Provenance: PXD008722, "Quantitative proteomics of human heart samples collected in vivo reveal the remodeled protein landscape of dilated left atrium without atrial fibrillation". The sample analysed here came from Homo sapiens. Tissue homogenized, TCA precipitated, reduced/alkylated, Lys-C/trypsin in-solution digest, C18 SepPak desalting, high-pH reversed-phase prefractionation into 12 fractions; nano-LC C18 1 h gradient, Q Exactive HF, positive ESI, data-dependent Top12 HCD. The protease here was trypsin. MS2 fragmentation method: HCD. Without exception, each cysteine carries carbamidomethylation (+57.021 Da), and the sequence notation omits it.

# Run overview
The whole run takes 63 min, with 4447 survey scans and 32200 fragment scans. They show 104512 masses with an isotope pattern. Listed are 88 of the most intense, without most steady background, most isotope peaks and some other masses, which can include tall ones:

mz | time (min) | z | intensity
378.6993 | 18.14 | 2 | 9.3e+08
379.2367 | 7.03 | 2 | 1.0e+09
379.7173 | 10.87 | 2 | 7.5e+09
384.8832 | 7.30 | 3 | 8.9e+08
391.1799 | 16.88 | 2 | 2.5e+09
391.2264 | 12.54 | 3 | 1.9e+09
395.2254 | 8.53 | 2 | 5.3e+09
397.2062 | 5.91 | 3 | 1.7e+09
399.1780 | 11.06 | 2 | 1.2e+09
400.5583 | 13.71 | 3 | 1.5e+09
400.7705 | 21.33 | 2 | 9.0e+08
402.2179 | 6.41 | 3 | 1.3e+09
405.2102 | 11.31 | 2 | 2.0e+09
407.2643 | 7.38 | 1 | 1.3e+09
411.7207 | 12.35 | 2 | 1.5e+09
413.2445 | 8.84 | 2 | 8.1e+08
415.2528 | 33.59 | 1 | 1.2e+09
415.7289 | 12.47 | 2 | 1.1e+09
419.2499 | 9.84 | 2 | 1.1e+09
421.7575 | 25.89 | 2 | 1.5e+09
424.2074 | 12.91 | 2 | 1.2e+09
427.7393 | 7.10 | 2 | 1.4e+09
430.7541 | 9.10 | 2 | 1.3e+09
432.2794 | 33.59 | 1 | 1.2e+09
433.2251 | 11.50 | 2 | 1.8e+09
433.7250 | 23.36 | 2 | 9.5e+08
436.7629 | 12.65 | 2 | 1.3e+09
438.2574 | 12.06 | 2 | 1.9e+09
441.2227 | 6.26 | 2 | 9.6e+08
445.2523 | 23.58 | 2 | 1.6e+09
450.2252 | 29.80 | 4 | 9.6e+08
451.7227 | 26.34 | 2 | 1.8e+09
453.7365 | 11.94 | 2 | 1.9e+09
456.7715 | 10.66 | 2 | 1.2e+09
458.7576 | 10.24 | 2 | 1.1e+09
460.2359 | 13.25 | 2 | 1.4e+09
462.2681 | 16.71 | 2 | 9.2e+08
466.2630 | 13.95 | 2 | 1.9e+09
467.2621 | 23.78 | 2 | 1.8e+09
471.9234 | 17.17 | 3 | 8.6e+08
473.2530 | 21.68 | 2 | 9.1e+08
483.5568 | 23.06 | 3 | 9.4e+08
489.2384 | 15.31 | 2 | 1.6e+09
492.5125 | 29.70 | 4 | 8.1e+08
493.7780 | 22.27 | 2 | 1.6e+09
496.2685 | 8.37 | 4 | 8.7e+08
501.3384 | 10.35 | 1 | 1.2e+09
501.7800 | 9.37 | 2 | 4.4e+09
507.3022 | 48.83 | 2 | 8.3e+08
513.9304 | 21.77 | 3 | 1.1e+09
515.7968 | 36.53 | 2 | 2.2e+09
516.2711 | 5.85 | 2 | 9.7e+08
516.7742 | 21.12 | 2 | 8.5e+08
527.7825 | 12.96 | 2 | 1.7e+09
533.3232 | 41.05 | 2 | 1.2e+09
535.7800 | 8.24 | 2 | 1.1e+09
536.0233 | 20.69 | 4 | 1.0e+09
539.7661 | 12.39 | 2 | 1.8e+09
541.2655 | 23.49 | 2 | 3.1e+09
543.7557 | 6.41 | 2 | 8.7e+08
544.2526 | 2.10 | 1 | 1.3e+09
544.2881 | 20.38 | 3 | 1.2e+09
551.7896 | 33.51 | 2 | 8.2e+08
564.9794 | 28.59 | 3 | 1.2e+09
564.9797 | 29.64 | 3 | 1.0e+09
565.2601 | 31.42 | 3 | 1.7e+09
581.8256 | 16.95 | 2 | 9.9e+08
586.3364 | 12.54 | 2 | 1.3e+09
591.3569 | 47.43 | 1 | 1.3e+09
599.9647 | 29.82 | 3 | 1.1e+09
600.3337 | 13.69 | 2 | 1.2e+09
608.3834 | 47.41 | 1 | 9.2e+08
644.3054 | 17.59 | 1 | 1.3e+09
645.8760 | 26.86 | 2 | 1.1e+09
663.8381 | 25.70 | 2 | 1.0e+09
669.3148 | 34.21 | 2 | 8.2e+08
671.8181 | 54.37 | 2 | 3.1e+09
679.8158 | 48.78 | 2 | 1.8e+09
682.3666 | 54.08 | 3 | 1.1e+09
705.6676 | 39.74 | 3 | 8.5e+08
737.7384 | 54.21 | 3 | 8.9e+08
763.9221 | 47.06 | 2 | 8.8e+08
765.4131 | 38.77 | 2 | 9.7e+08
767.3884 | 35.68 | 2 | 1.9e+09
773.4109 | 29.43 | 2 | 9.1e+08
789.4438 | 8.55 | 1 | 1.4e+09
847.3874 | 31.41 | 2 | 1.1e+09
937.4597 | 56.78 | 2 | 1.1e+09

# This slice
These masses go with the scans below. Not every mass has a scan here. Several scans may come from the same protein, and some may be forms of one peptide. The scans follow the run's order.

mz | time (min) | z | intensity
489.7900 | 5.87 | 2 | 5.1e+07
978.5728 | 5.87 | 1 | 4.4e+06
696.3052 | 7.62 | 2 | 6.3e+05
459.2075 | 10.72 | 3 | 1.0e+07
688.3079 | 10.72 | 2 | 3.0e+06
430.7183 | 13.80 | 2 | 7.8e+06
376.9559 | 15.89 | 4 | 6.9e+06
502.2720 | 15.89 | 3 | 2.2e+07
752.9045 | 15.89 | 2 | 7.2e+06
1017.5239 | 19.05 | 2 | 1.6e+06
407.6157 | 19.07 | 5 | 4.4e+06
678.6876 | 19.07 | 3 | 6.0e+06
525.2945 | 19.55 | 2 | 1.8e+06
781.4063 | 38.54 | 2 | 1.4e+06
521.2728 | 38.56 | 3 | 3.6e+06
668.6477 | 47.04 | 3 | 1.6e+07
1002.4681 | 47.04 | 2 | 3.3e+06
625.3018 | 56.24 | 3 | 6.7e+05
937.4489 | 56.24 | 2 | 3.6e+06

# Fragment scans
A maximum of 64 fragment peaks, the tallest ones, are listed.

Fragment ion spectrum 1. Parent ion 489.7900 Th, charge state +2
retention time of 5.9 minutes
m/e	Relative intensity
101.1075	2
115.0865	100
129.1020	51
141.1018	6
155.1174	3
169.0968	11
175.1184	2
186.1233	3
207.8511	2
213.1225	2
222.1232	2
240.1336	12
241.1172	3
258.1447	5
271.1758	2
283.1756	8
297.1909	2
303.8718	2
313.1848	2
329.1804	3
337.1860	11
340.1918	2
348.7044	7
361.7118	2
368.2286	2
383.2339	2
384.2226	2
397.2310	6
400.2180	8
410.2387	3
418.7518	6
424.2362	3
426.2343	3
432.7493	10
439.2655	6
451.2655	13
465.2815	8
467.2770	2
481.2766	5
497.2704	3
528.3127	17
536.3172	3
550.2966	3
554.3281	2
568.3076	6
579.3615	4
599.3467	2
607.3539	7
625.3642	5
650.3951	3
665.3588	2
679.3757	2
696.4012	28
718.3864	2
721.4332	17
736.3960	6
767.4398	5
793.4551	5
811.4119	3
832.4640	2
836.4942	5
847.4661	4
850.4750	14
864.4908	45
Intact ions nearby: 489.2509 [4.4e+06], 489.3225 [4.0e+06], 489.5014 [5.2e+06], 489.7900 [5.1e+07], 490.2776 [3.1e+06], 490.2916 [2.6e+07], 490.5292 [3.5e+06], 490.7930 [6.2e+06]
Interpreted peaks: a1 (101.1075) | y1 (175.1184) | b3 (271.1758) | b4 (400.2180) | p-NH3 2+ (481.2766) | y4 (579.3615) | y7-H2O (832.4640) | y7 (850.4750)
Top candidate: KAAEYLKR
Chance of being right: 90%
Protein: Sorting nexin-15 (SNX15, Q9NRS6)

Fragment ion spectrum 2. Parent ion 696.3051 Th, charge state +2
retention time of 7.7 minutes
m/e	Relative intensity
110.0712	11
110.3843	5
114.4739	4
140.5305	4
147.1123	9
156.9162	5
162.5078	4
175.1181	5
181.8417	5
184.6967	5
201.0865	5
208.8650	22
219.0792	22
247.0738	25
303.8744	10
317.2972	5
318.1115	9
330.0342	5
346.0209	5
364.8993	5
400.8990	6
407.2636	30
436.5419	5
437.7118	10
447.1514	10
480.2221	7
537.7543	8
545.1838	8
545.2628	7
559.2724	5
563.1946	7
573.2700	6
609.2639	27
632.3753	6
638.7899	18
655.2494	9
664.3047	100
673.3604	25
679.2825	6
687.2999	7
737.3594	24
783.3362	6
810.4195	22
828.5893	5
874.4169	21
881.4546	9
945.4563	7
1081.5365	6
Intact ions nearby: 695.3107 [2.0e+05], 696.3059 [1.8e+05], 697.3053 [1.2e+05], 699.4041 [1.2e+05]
Interpreted peaks: immonium H (110.0712) | y1 (175.1181) | a2 (219.0792) | b2 (247.0738) | b3 (318.1115) | y7 2+ (437.7118) | b4 (447.1514) | y4 (480.2221) | y9 2+ (537.7543) | y5-CH4SO (545.2628) | y10 2+ (573.2700) | y5 (609.2639) | y11 2+ (638.7899) | b6 (655.2494) | p-CH4SO 2+ (664.3047) | y6-CH4SO (673.3604) | p-H2O 2+ (687.2999) | y6 (737.3594) | b7 (783.3362) | y7-CH4SO (810.4195) | y7 (874.4169) | y8-CH4SO (881.4546) | y8 (945.4563) | y10-CH4SO (1081.5365)
Top candidate: DMAEAHKEAM[Oxidation]SR
Chance of being right: 99%
Protein: 26S proteasome non-ATPase regulatory subunit 9 (PSMD9, O00233)

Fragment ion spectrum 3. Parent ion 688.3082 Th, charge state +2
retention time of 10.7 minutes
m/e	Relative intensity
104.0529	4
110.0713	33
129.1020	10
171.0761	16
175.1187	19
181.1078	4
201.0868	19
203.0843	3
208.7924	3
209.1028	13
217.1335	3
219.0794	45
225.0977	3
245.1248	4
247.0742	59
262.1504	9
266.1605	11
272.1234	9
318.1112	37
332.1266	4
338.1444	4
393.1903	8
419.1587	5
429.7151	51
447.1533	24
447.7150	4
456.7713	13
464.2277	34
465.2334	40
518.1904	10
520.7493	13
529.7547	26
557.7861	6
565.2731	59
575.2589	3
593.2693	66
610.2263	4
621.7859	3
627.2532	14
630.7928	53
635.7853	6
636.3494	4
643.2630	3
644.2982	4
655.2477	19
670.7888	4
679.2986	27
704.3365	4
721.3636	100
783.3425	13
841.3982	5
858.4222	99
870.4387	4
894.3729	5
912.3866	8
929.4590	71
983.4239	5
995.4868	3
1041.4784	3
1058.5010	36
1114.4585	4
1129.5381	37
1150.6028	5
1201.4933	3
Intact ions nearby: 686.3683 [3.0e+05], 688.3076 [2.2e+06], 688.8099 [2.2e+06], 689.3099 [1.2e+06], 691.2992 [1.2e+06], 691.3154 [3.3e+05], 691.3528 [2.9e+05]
Relative to scan 2, the neutral mass is about 15.99 Da lighter. The peaks in common include that scan's b2, b3, b4, b6, b7 and y1. Moved by the same mass, divided by the ion's charge: scan 2's y4 to 464.2277, y5 to 593.2693, y6 to 721.3636, y7 to 858.4222, y7 2+ to 429.7151.
Interpreted peaks: immonium M (104.0529) | immonium H (110.0713) | y1 (175.1187) | int(AH-CO) (181.1078) | int(AE) (201.0868) | int(MA) (203.0843) | int(AH) (209.1028) | a2 (219.0794) | y2-NH3 (245.1248) | b2 (247.0742) | y2 (262.1504) | int(HK) (266.1605) | int(AEA) (272.1234) | b3 (318.1112) | int(MAE) (332.1266) | int(EAH) (338.1444) | y3 (393.1903) | a4 (419.1587) | y7 2+ (429.7151) | b4 (447.1533) | y4 (464.2277) | y8 2+ (465.2334) | b5 (518.1904) | y9-H2O 2+ (520.7493) | y9 2+ (529.7547) | y10 2+ (565.2731) | y5-H2O (575.2589) | y5 (593.2693) | y11-H2O 2+ (621.7859) | a6 (627.2532) | y11 2+ (630.7928) | b6 (655.2477) | p-H2O 2+ (679.2986) | y6-NH3 (704.3365) | y6 (721.3636) | b7 (783.3425) | y7-NH3 (841.3982) | y7 (858.4222) | b8-H2O (894.3729) | b8 (912.3866) | y8 (929.4590) | b9 (983.4239) | y9-NH3 (1041.4784) | y9 (1058.5010) | b10 (1114.4585) | y10 (1129.5381) | b11 (1201.4933)
Top candidate: DMAEAHKEAMSR
Chance of being right: 99%
Protein: 26S proteasome non-ATPase regulatory subunit 9 (PSMD9, O00233)

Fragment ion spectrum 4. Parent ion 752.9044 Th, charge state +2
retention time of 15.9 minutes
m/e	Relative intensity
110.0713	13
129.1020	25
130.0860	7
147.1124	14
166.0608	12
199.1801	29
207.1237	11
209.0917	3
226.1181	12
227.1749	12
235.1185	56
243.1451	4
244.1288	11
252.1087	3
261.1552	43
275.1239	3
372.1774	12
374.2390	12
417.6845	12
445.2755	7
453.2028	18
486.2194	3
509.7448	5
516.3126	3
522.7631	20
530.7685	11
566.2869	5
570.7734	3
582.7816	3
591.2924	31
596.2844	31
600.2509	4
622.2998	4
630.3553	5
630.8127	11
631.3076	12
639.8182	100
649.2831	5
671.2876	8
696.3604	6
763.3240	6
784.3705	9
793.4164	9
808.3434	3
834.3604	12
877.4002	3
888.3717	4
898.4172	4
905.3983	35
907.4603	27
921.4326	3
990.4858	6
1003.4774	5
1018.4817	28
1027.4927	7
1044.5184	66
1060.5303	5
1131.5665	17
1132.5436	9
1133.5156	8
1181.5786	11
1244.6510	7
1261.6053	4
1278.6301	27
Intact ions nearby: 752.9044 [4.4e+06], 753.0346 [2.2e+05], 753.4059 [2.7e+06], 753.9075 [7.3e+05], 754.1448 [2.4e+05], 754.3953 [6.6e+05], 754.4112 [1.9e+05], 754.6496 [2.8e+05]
Interpreted peaks: immonium H (110.0713) | y1-H2O (129.1020) | y1-NH3 (130.0860) | y1 (147.1124) | a2 (199.1801) | int(PH-CO) (207.1237) | b2 (227.1749) | int(PH) (235.1185) | y2-H2O (243.1451) | y2-NH3 (244.1288) | int(HN) (252.1087) | y2 (261.1552) | int(HH) (275.1239) | int(PHH) (372.1774) | y3 (374.2390) | y4 (445.2755) | int(PHHN) (486.2194) | y5 (516.3126) | y9 2+ (522.7631) | b9 2+ (530.7685) | b10 2+ (566.2869) | y10-NH3 2+ (582.7816) | y10 2+ (591.2924) | y6 (630.3553) | y11-NH3 2+ (631.3076) | y11 2+ (639.8182) | int(PHHNY) (649.2831) | y12 2+ (696.3604) | int(PHHNYN) (763.3240) | y7 (793.4164) | y8 (907.4603) | y9-NH3 (1027.4927) | y9 (1044.5184) | b9 (1060.5303) | b10 (1131.5665) | y10 (1181.5786) | b11 (1244.6510) | y11-NH3 (1261.6053) | y11 (1278.6301)
Top candidate: IIPHHNYNAAINK
Chance of being right: 99%
Protein: Coagulation factor IX (F9, P00740)

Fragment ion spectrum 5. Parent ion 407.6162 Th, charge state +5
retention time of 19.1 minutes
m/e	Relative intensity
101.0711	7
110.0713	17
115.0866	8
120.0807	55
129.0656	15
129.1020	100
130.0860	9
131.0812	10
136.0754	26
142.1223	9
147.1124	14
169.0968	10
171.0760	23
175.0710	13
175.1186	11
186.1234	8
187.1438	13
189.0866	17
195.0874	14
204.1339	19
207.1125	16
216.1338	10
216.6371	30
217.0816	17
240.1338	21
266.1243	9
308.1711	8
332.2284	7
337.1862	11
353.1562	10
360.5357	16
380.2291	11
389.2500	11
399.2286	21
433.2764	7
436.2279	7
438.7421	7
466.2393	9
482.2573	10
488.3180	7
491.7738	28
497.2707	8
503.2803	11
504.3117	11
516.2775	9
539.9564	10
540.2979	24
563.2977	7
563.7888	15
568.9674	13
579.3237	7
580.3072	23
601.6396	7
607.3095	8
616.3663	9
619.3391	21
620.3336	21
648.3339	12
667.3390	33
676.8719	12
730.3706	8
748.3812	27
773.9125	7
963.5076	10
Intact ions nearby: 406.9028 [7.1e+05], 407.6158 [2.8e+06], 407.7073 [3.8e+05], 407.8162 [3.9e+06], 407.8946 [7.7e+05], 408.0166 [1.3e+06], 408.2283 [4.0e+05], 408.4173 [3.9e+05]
Interpreted peaks: immonium H (110.0713) | y1-H2O (129.1020) | y1-NH3 (130.0860) | immonium Y (136.0754) | y1 (147.1124) | y2-H2O (186.1234) | a2 (187.1438) | y2 (204.1339) | int(AGH) (266.1243) | int(GHI) (308.1711) | y3 (332.2284) | int(SAGH) (353.1562) | y4 (433.2764) | y8 2+ (438.7421) | y9 2+ (482.2573) | y13 3+ (497.2707) | y5 (504.3117) | y14 3+ (516.2775) | y15 3+ (539.9564) | y10 2+ (563.7888) | y16 3+ (568.9674) | y17 3+ (607.3095) | y6 (619.3391) | y11 2+ (620.3336) | y12 2+ (676.8719) | y7-H2O (730.3706) | y7 (748.3812) | y14 2+ (773.9125) | y9 (963.5076)
Top candidate: ITDSAGHILYSKEDATKGK
Chance of being right: 99%
Protein: Transmembrane emp24 domain-containing protein 10 (TMED10, P49755)

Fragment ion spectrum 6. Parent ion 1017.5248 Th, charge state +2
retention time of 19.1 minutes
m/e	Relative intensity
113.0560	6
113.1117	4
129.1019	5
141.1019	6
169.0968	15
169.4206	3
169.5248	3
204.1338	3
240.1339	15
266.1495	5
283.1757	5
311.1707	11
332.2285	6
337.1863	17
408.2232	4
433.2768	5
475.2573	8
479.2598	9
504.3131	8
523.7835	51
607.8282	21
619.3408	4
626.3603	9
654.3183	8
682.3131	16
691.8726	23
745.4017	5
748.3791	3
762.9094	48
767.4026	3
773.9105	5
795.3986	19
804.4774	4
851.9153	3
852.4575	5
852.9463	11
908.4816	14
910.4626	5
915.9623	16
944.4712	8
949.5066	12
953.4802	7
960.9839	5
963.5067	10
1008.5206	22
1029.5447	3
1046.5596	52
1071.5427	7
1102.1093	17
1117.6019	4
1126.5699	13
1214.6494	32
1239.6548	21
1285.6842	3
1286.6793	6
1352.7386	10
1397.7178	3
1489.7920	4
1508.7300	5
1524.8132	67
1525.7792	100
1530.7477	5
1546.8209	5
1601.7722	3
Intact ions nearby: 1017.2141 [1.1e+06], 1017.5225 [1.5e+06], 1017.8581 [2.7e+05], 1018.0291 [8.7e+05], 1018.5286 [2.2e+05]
Same neutral mass as scan 5, at another charge and at about the same time. The peaks in common include that scan's y2, y3, y4, y5, y6, y7, y9 and y14 2+.
Interpreted peaks: y1-H2O (129.1019) | y2 (204.1338) | y3 (332.2285) | y4 (433.2768) | y5 (504.3131) | y6 (619.3408) | a7 (654.3183) | b7 (682.3131) | y13 2+ (745.4017) | y7 (748.3791) | a8 (767.4026) | y14 2+ (773.9105) | b8 (795.3986) | b16 2+ (851.9153) | y16 2+ (852.9463) | b9 (908.4816) | y17 2+ (910.4626) | b17 2+ (915.9623) | b18 2+ (944.4712) | y18 2+ (960.9839) | y9 (963.5067) | p-H2O 2+ (1008.5206) | b10 (1071.5427) | y10 (1126.5699) | y11 (1239.6548) | b12 (1286.6793) | y12 (1352.7386) | y13 (1489.7920) | b14 (1530.7477) | y14 (1546.8209) | b15 (1601.7722)
Top candidate: ITDSAGHILYSKEDATKGK
Chance of being right: 99%
Protein: Transmembrane emp24 domain-containing protein 10 (TMED10, P49755)

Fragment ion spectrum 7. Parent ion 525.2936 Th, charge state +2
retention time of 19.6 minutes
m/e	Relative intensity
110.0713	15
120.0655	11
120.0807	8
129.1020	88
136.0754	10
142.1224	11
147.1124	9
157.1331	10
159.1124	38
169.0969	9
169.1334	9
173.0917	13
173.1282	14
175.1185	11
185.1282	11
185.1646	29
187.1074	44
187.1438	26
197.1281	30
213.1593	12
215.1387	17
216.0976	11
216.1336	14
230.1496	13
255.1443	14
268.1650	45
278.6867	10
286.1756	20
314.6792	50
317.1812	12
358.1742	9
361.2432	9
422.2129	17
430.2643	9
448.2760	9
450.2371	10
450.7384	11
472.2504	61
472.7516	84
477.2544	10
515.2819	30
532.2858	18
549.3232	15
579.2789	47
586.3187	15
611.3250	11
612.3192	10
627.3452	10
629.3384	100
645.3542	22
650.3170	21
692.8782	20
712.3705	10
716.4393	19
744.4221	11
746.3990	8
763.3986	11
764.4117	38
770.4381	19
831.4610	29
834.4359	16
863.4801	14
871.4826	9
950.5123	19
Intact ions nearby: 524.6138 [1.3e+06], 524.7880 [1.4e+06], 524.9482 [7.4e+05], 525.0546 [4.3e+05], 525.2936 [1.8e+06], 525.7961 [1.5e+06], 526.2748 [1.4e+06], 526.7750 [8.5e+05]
Interpreted peaks: y1 (120.0655) | a2 (159.1124) | b2-H2O (169.0969) | b2 (187.1074) | y2-H2O (215.1387) | b3-H2O (268.1650) | b3 (286.1756) | int(TSK) (317.1812) | y3 (361.2432) | y4-H2O (430.2643) | y4 (448.2760) | y5 (549.3232) | y7-H2O (746.3990) | y7 (764.4117) | y8 (863.4801) | y9 (950.5123)
Top candidate: VSVSQTSKLT
Chance of being right: 99%
Protein: Coagulation factor IX (F9, P00740)

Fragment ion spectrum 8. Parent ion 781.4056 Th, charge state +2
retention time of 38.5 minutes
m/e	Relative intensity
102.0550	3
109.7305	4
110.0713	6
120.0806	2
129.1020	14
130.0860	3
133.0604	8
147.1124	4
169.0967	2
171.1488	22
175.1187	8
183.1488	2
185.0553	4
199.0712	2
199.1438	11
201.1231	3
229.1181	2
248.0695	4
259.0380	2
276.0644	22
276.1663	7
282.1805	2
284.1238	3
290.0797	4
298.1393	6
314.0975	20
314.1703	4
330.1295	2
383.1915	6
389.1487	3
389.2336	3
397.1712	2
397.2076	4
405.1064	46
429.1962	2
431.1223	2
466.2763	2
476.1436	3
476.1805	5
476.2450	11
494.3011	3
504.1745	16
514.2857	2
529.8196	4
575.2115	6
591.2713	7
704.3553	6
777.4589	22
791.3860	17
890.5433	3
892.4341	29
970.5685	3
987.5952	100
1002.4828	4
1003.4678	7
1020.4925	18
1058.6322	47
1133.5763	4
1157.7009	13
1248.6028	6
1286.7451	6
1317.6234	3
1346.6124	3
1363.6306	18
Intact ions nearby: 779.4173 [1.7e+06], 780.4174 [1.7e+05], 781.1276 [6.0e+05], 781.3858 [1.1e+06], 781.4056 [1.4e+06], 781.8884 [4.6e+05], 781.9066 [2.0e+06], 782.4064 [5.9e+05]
Interpreted peaks: immonium E (102.0550) | int(AP) (169.0967) | y1 (175.1187) | int(EV-CO) (201.1231) | int(EV) (229.1181) | a2 (248.0695) | b2 (276.0644) | int(APL) (282.1805) | int(CE) (290.0797) | int(CEV) (389.1487) | y6 2+ (389.2336) | int(EVAP) (397.2076) | b3 (405.1064) | y3 (466.2763) | a4 (476.1805) | y8 2+ (494.3011) | b4 (504.1745) | y9 2+ (529.8196) | b5 (575.2115) | y6 (777.4589) | y7 (890.5433) | y8-NH3 (970.5685) | y8 (987.5952) | y9 (1058.6322) | y10 (1157.7009) | y11 (1286.7451)
Top candidate: DCEVAPLPTIYKR
Chance of being right: 99%
Protein: Tripartite motif-containing protein 54 (TRIM54, Q9BYV2)

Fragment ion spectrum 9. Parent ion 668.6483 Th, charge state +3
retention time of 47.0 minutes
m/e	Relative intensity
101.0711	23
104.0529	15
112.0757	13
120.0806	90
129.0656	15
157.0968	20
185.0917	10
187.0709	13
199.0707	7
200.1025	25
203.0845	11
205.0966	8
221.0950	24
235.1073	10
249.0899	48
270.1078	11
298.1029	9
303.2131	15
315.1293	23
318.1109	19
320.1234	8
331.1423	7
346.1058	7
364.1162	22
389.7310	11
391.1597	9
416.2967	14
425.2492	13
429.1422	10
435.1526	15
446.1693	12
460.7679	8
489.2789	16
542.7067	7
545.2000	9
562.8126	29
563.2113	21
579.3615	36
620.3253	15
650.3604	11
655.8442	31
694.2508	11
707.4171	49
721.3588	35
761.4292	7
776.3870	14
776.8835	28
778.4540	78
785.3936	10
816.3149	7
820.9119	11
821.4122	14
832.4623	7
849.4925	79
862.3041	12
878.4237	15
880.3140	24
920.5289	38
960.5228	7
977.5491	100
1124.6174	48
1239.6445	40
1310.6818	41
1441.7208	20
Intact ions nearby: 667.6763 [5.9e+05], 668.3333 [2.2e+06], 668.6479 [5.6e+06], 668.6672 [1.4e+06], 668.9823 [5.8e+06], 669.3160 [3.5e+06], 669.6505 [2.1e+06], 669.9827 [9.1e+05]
Interpreted peaks: immonium Q (101.0711) | immonium M (104.0529) | immonium F (120.0806) | int(GA) (129.0656) | b2-CH4SO (185.0917) | int(DA) (187.0709) | int(AQ) (200.1025) | int(MA) (203.0845) | int(FG) (205.0966) | a2 (221.0950) | b2 (249.0899) | y2 (303.2131) | int(DAQ) (315.1293) | int(MAD) (318.1109) | int(DFG) (320.1234) | int(AQM) (331.1423) | b3-H2O (346.1058) | b3 (364.1162) | y6 2+ (389.7310) | int(ADFG) (391.1597) | y3 (416.2967) | y7 2+ (425.2492) | b4 (435.1526) | int(DAQM) (446.1693) | y8 2+ (460.7679) | y9 2+ (489.2789) | b5-H2O (545.2000) | y10 2+ (562.8126) | b5 (563.2113) | y4 (579.3615) | y11 2+ (620.3253) | y12 2+ (655.8442) | b6 (694.2508) | y5 (707.4171) | y13 2+ (721.3588) | y6-NH3 (761.4292) | y14-H2O 2+ (776.3870) | y14-NH3 2+ (776.8835) | y6 (778.4540) | y14 2+ (785.3936) | b8-CH4SO (816.3149) | y15 2+ (820.9119) | y15 2+ 13C (821.4122) | y7-NH3 (832.4623) | y7 (849.4925) | b8-H2O (862.3041) | y16 2+ (878.4237) | b8 (880.3140) | y8 (920.5289) | y9-NH3 (960.5228) | y9 (977.5491) | y10 (1124.6174) | y11 (1239.6445) | y12 (1310.6818) | y13 (1441.7208)
Top candidate: M[Oxidation]TDAQMADFGAAAQYLRK
Chance of being right: 99%
Protein: Myosin-6 (MYH6, P13533)

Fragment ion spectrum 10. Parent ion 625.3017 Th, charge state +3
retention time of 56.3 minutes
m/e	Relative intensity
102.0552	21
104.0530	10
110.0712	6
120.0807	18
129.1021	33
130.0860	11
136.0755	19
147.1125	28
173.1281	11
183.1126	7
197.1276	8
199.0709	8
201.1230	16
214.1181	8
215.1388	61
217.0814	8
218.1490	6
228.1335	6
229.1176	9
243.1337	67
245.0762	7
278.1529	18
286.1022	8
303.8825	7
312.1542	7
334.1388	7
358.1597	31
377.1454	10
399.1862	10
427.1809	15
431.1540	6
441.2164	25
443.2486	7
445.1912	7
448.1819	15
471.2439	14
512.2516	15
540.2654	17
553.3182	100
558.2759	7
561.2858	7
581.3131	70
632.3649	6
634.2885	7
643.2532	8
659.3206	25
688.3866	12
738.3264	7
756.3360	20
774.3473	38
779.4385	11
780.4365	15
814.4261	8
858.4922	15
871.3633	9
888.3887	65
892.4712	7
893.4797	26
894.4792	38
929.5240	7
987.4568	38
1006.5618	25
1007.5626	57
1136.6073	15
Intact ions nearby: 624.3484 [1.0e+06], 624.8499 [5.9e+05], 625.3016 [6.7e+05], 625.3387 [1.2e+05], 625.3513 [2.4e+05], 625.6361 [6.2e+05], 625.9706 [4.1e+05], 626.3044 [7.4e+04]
Interpreted peaks: immonium E (102.0552) | immonium M (104.0530) | immonium F (120.0807) | y1-H2O (129.1021) | y1-NH3 (130.0860) | immonium Y (136.0755) | y1 (147.1125) | int(LS-CO) (173.1281) | int(LS-H2O) (183.1126) | int(SE-H2O) (199.0709) | int(LS) (201.1230) | int(VN) (214.1181) | a2 (215.1388) | int(SE) (217.0814) | int(DL) (229.1176) | b2 (243.1337) | int(ED) (245.0762) | y2 (278.1529) | int(DFA) (334.1388) | b3 (358.1597) | int(NDF) (377.1454) | y3 (441.2164) | a4 (443.2486) | int(EDLS) (445.1912) | int(NDFA) (448.1819) | b4 (471.2439) | y4 (512.2516) | b5-H2O (540.2654) | b5 (558.2759) | y5 (659.3206) | b7-H2O (756.3360) | b7 (774.3473) | y7-NH3 (871.3633) | y7 (888.3887) | y8 (987.4568)
Top candidate: LEDLSESIVNDFAYMK
Chance of being right: 99%
Protein: Transmembrane emp24 domain-containing protein 10 (TMED10, P49755)

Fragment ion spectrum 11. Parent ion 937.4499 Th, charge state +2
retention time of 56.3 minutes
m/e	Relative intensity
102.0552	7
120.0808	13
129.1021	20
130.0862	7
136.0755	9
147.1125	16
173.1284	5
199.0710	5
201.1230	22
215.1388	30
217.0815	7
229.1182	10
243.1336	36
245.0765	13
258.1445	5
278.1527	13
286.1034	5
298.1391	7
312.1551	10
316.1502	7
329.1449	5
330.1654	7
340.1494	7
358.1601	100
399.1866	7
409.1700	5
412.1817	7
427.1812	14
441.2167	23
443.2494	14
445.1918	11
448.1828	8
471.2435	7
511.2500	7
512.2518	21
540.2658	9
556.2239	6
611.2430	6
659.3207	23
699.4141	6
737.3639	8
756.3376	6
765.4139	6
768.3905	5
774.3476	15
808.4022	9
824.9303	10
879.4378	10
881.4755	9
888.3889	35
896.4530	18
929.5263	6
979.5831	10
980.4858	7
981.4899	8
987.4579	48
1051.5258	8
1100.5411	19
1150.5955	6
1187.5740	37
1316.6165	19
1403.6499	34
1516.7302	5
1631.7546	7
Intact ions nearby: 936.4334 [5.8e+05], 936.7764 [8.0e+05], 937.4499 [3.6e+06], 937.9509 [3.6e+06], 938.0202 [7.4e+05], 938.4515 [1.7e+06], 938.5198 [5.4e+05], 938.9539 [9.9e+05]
The same neutral mass as scan 10, in a different charge state and at about the same time. Shared peaks include scan 10's b7, y1, y2, y3, y4, y5, y7 and y8.
Interpreted peaks: immonium E (102.0552) | immonium F (120.0808) | y1-H2O (129.1021) | y1-NH3 (130.0862) | immonium Y (136.0755) | y1 (147.1125) | int(LS-CO) (173.1284) | int(SE-H2O) (199.0710) | int(LS) (201.1230) | a2 (215.1388) | int(SE) (217.0815) | int(DL) (229.1182) | b2 (243.1336) | int(ED) (245.0765) | y2 (278.1527) | int(DLS-H2O) (298.1391) | int(DLS) (316.1502) | int(VND) (329.1449) | a3 (330.1654) | b3-H2O (340.1494) | b3 (358.1601) | y3 (441.2167) | a4 (443.2494) | int(EDLS) (445.1918) | int(NDFA) (448.1828) | b4 (471.2435) | y4 (512.2518) | b5-H2O (540.2658) | y5 (659.3207) | b7-H2O (756.3376) | b7 (774.3476) | y7 (888.3889) | y8 (987.4579) | b10 (1100.5411) | y10 (1187.5740) | y11 (1316.6165) | y12 (1403.6499) | y13 (1516.7302) | y14 (1631.7546)
Top candidate: LEDLSESIVNDFAYMK
Chance of being right: 99%
Protein: Transmembrane emp24 domain-containing protein 10 (TMED10, P49755)
Further peaks fit a co-eluting peptide: EKLCYVALDFEQEMATAASSSSLEK, charge 3, m/z 936.44; its peaks: b2 (258.1445) | y7 (737.3639) | y8 (808.4022) | y9 (879.4378) | y10 (980.4858) | y11 (1051.5258)

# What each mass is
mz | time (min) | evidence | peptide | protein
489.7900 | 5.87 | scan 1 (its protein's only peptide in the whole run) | KAAEYLKR | SNX15 (rests on one peptide)
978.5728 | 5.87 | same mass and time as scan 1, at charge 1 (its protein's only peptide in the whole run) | KAAEYLKR | SNX15 (rests on one peptide)
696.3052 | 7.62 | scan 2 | DMAEAHKEAM[Oxidation]SR | PSMD9
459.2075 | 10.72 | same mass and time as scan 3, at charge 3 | DMAEAHKEAMSR | PSMD9
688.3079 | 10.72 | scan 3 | DMAEAHKEAMSR | PSMD9
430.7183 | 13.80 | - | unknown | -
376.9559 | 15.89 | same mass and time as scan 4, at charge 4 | IIPHHNYNAAINK | F9
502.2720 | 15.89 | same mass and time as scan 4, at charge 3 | IIPHHNYNAAINK | F9
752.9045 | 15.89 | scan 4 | IIPHHNYNAAINK | F9
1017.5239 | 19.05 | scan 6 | ITDSAGHILYSKEDATKGK | TMED10
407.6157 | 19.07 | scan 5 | ITDSAGHILYSKEDATKGK | TMED10
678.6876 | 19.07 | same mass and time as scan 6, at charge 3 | ITDSAGHILYSKEDATKGK | TMED10
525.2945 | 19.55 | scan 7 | VSVSQTSKLT | F9
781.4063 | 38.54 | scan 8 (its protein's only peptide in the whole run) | DCEVAPLPTIYKR | TRIM54 (rests on one peptide)
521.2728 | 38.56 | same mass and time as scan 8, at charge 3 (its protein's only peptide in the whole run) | DCEVAPLPTIYKR | TRIM54 (rests on one peptide)
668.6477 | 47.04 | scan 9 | M[Oxidation]TDAQMADFGAAAQYLRK | MYH6
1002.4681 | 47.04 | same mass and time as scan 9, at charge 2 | M[Oxidation]TDAQMADFGAAAQYLRK | MYH6
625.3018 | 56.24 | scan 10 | LEDLSESIVNDFAYMK | TMED10
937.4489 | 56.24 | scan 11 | LEDLSESIVNDFAYMK | TMED10

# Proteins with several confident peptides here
- Scans 4 and 7: 2 peptides of Coagulation factor IX (F9, P00740). These scans cover residues 181-190 and 299-311 of its 461 residues.
- Scans 5, 6, 10 and 11: 2 peptides of Transmembrane emp24 domain-containing protein 10 (TMED10, P49755). These scans cover residues 76-94 and 154-169 of its 219 residues.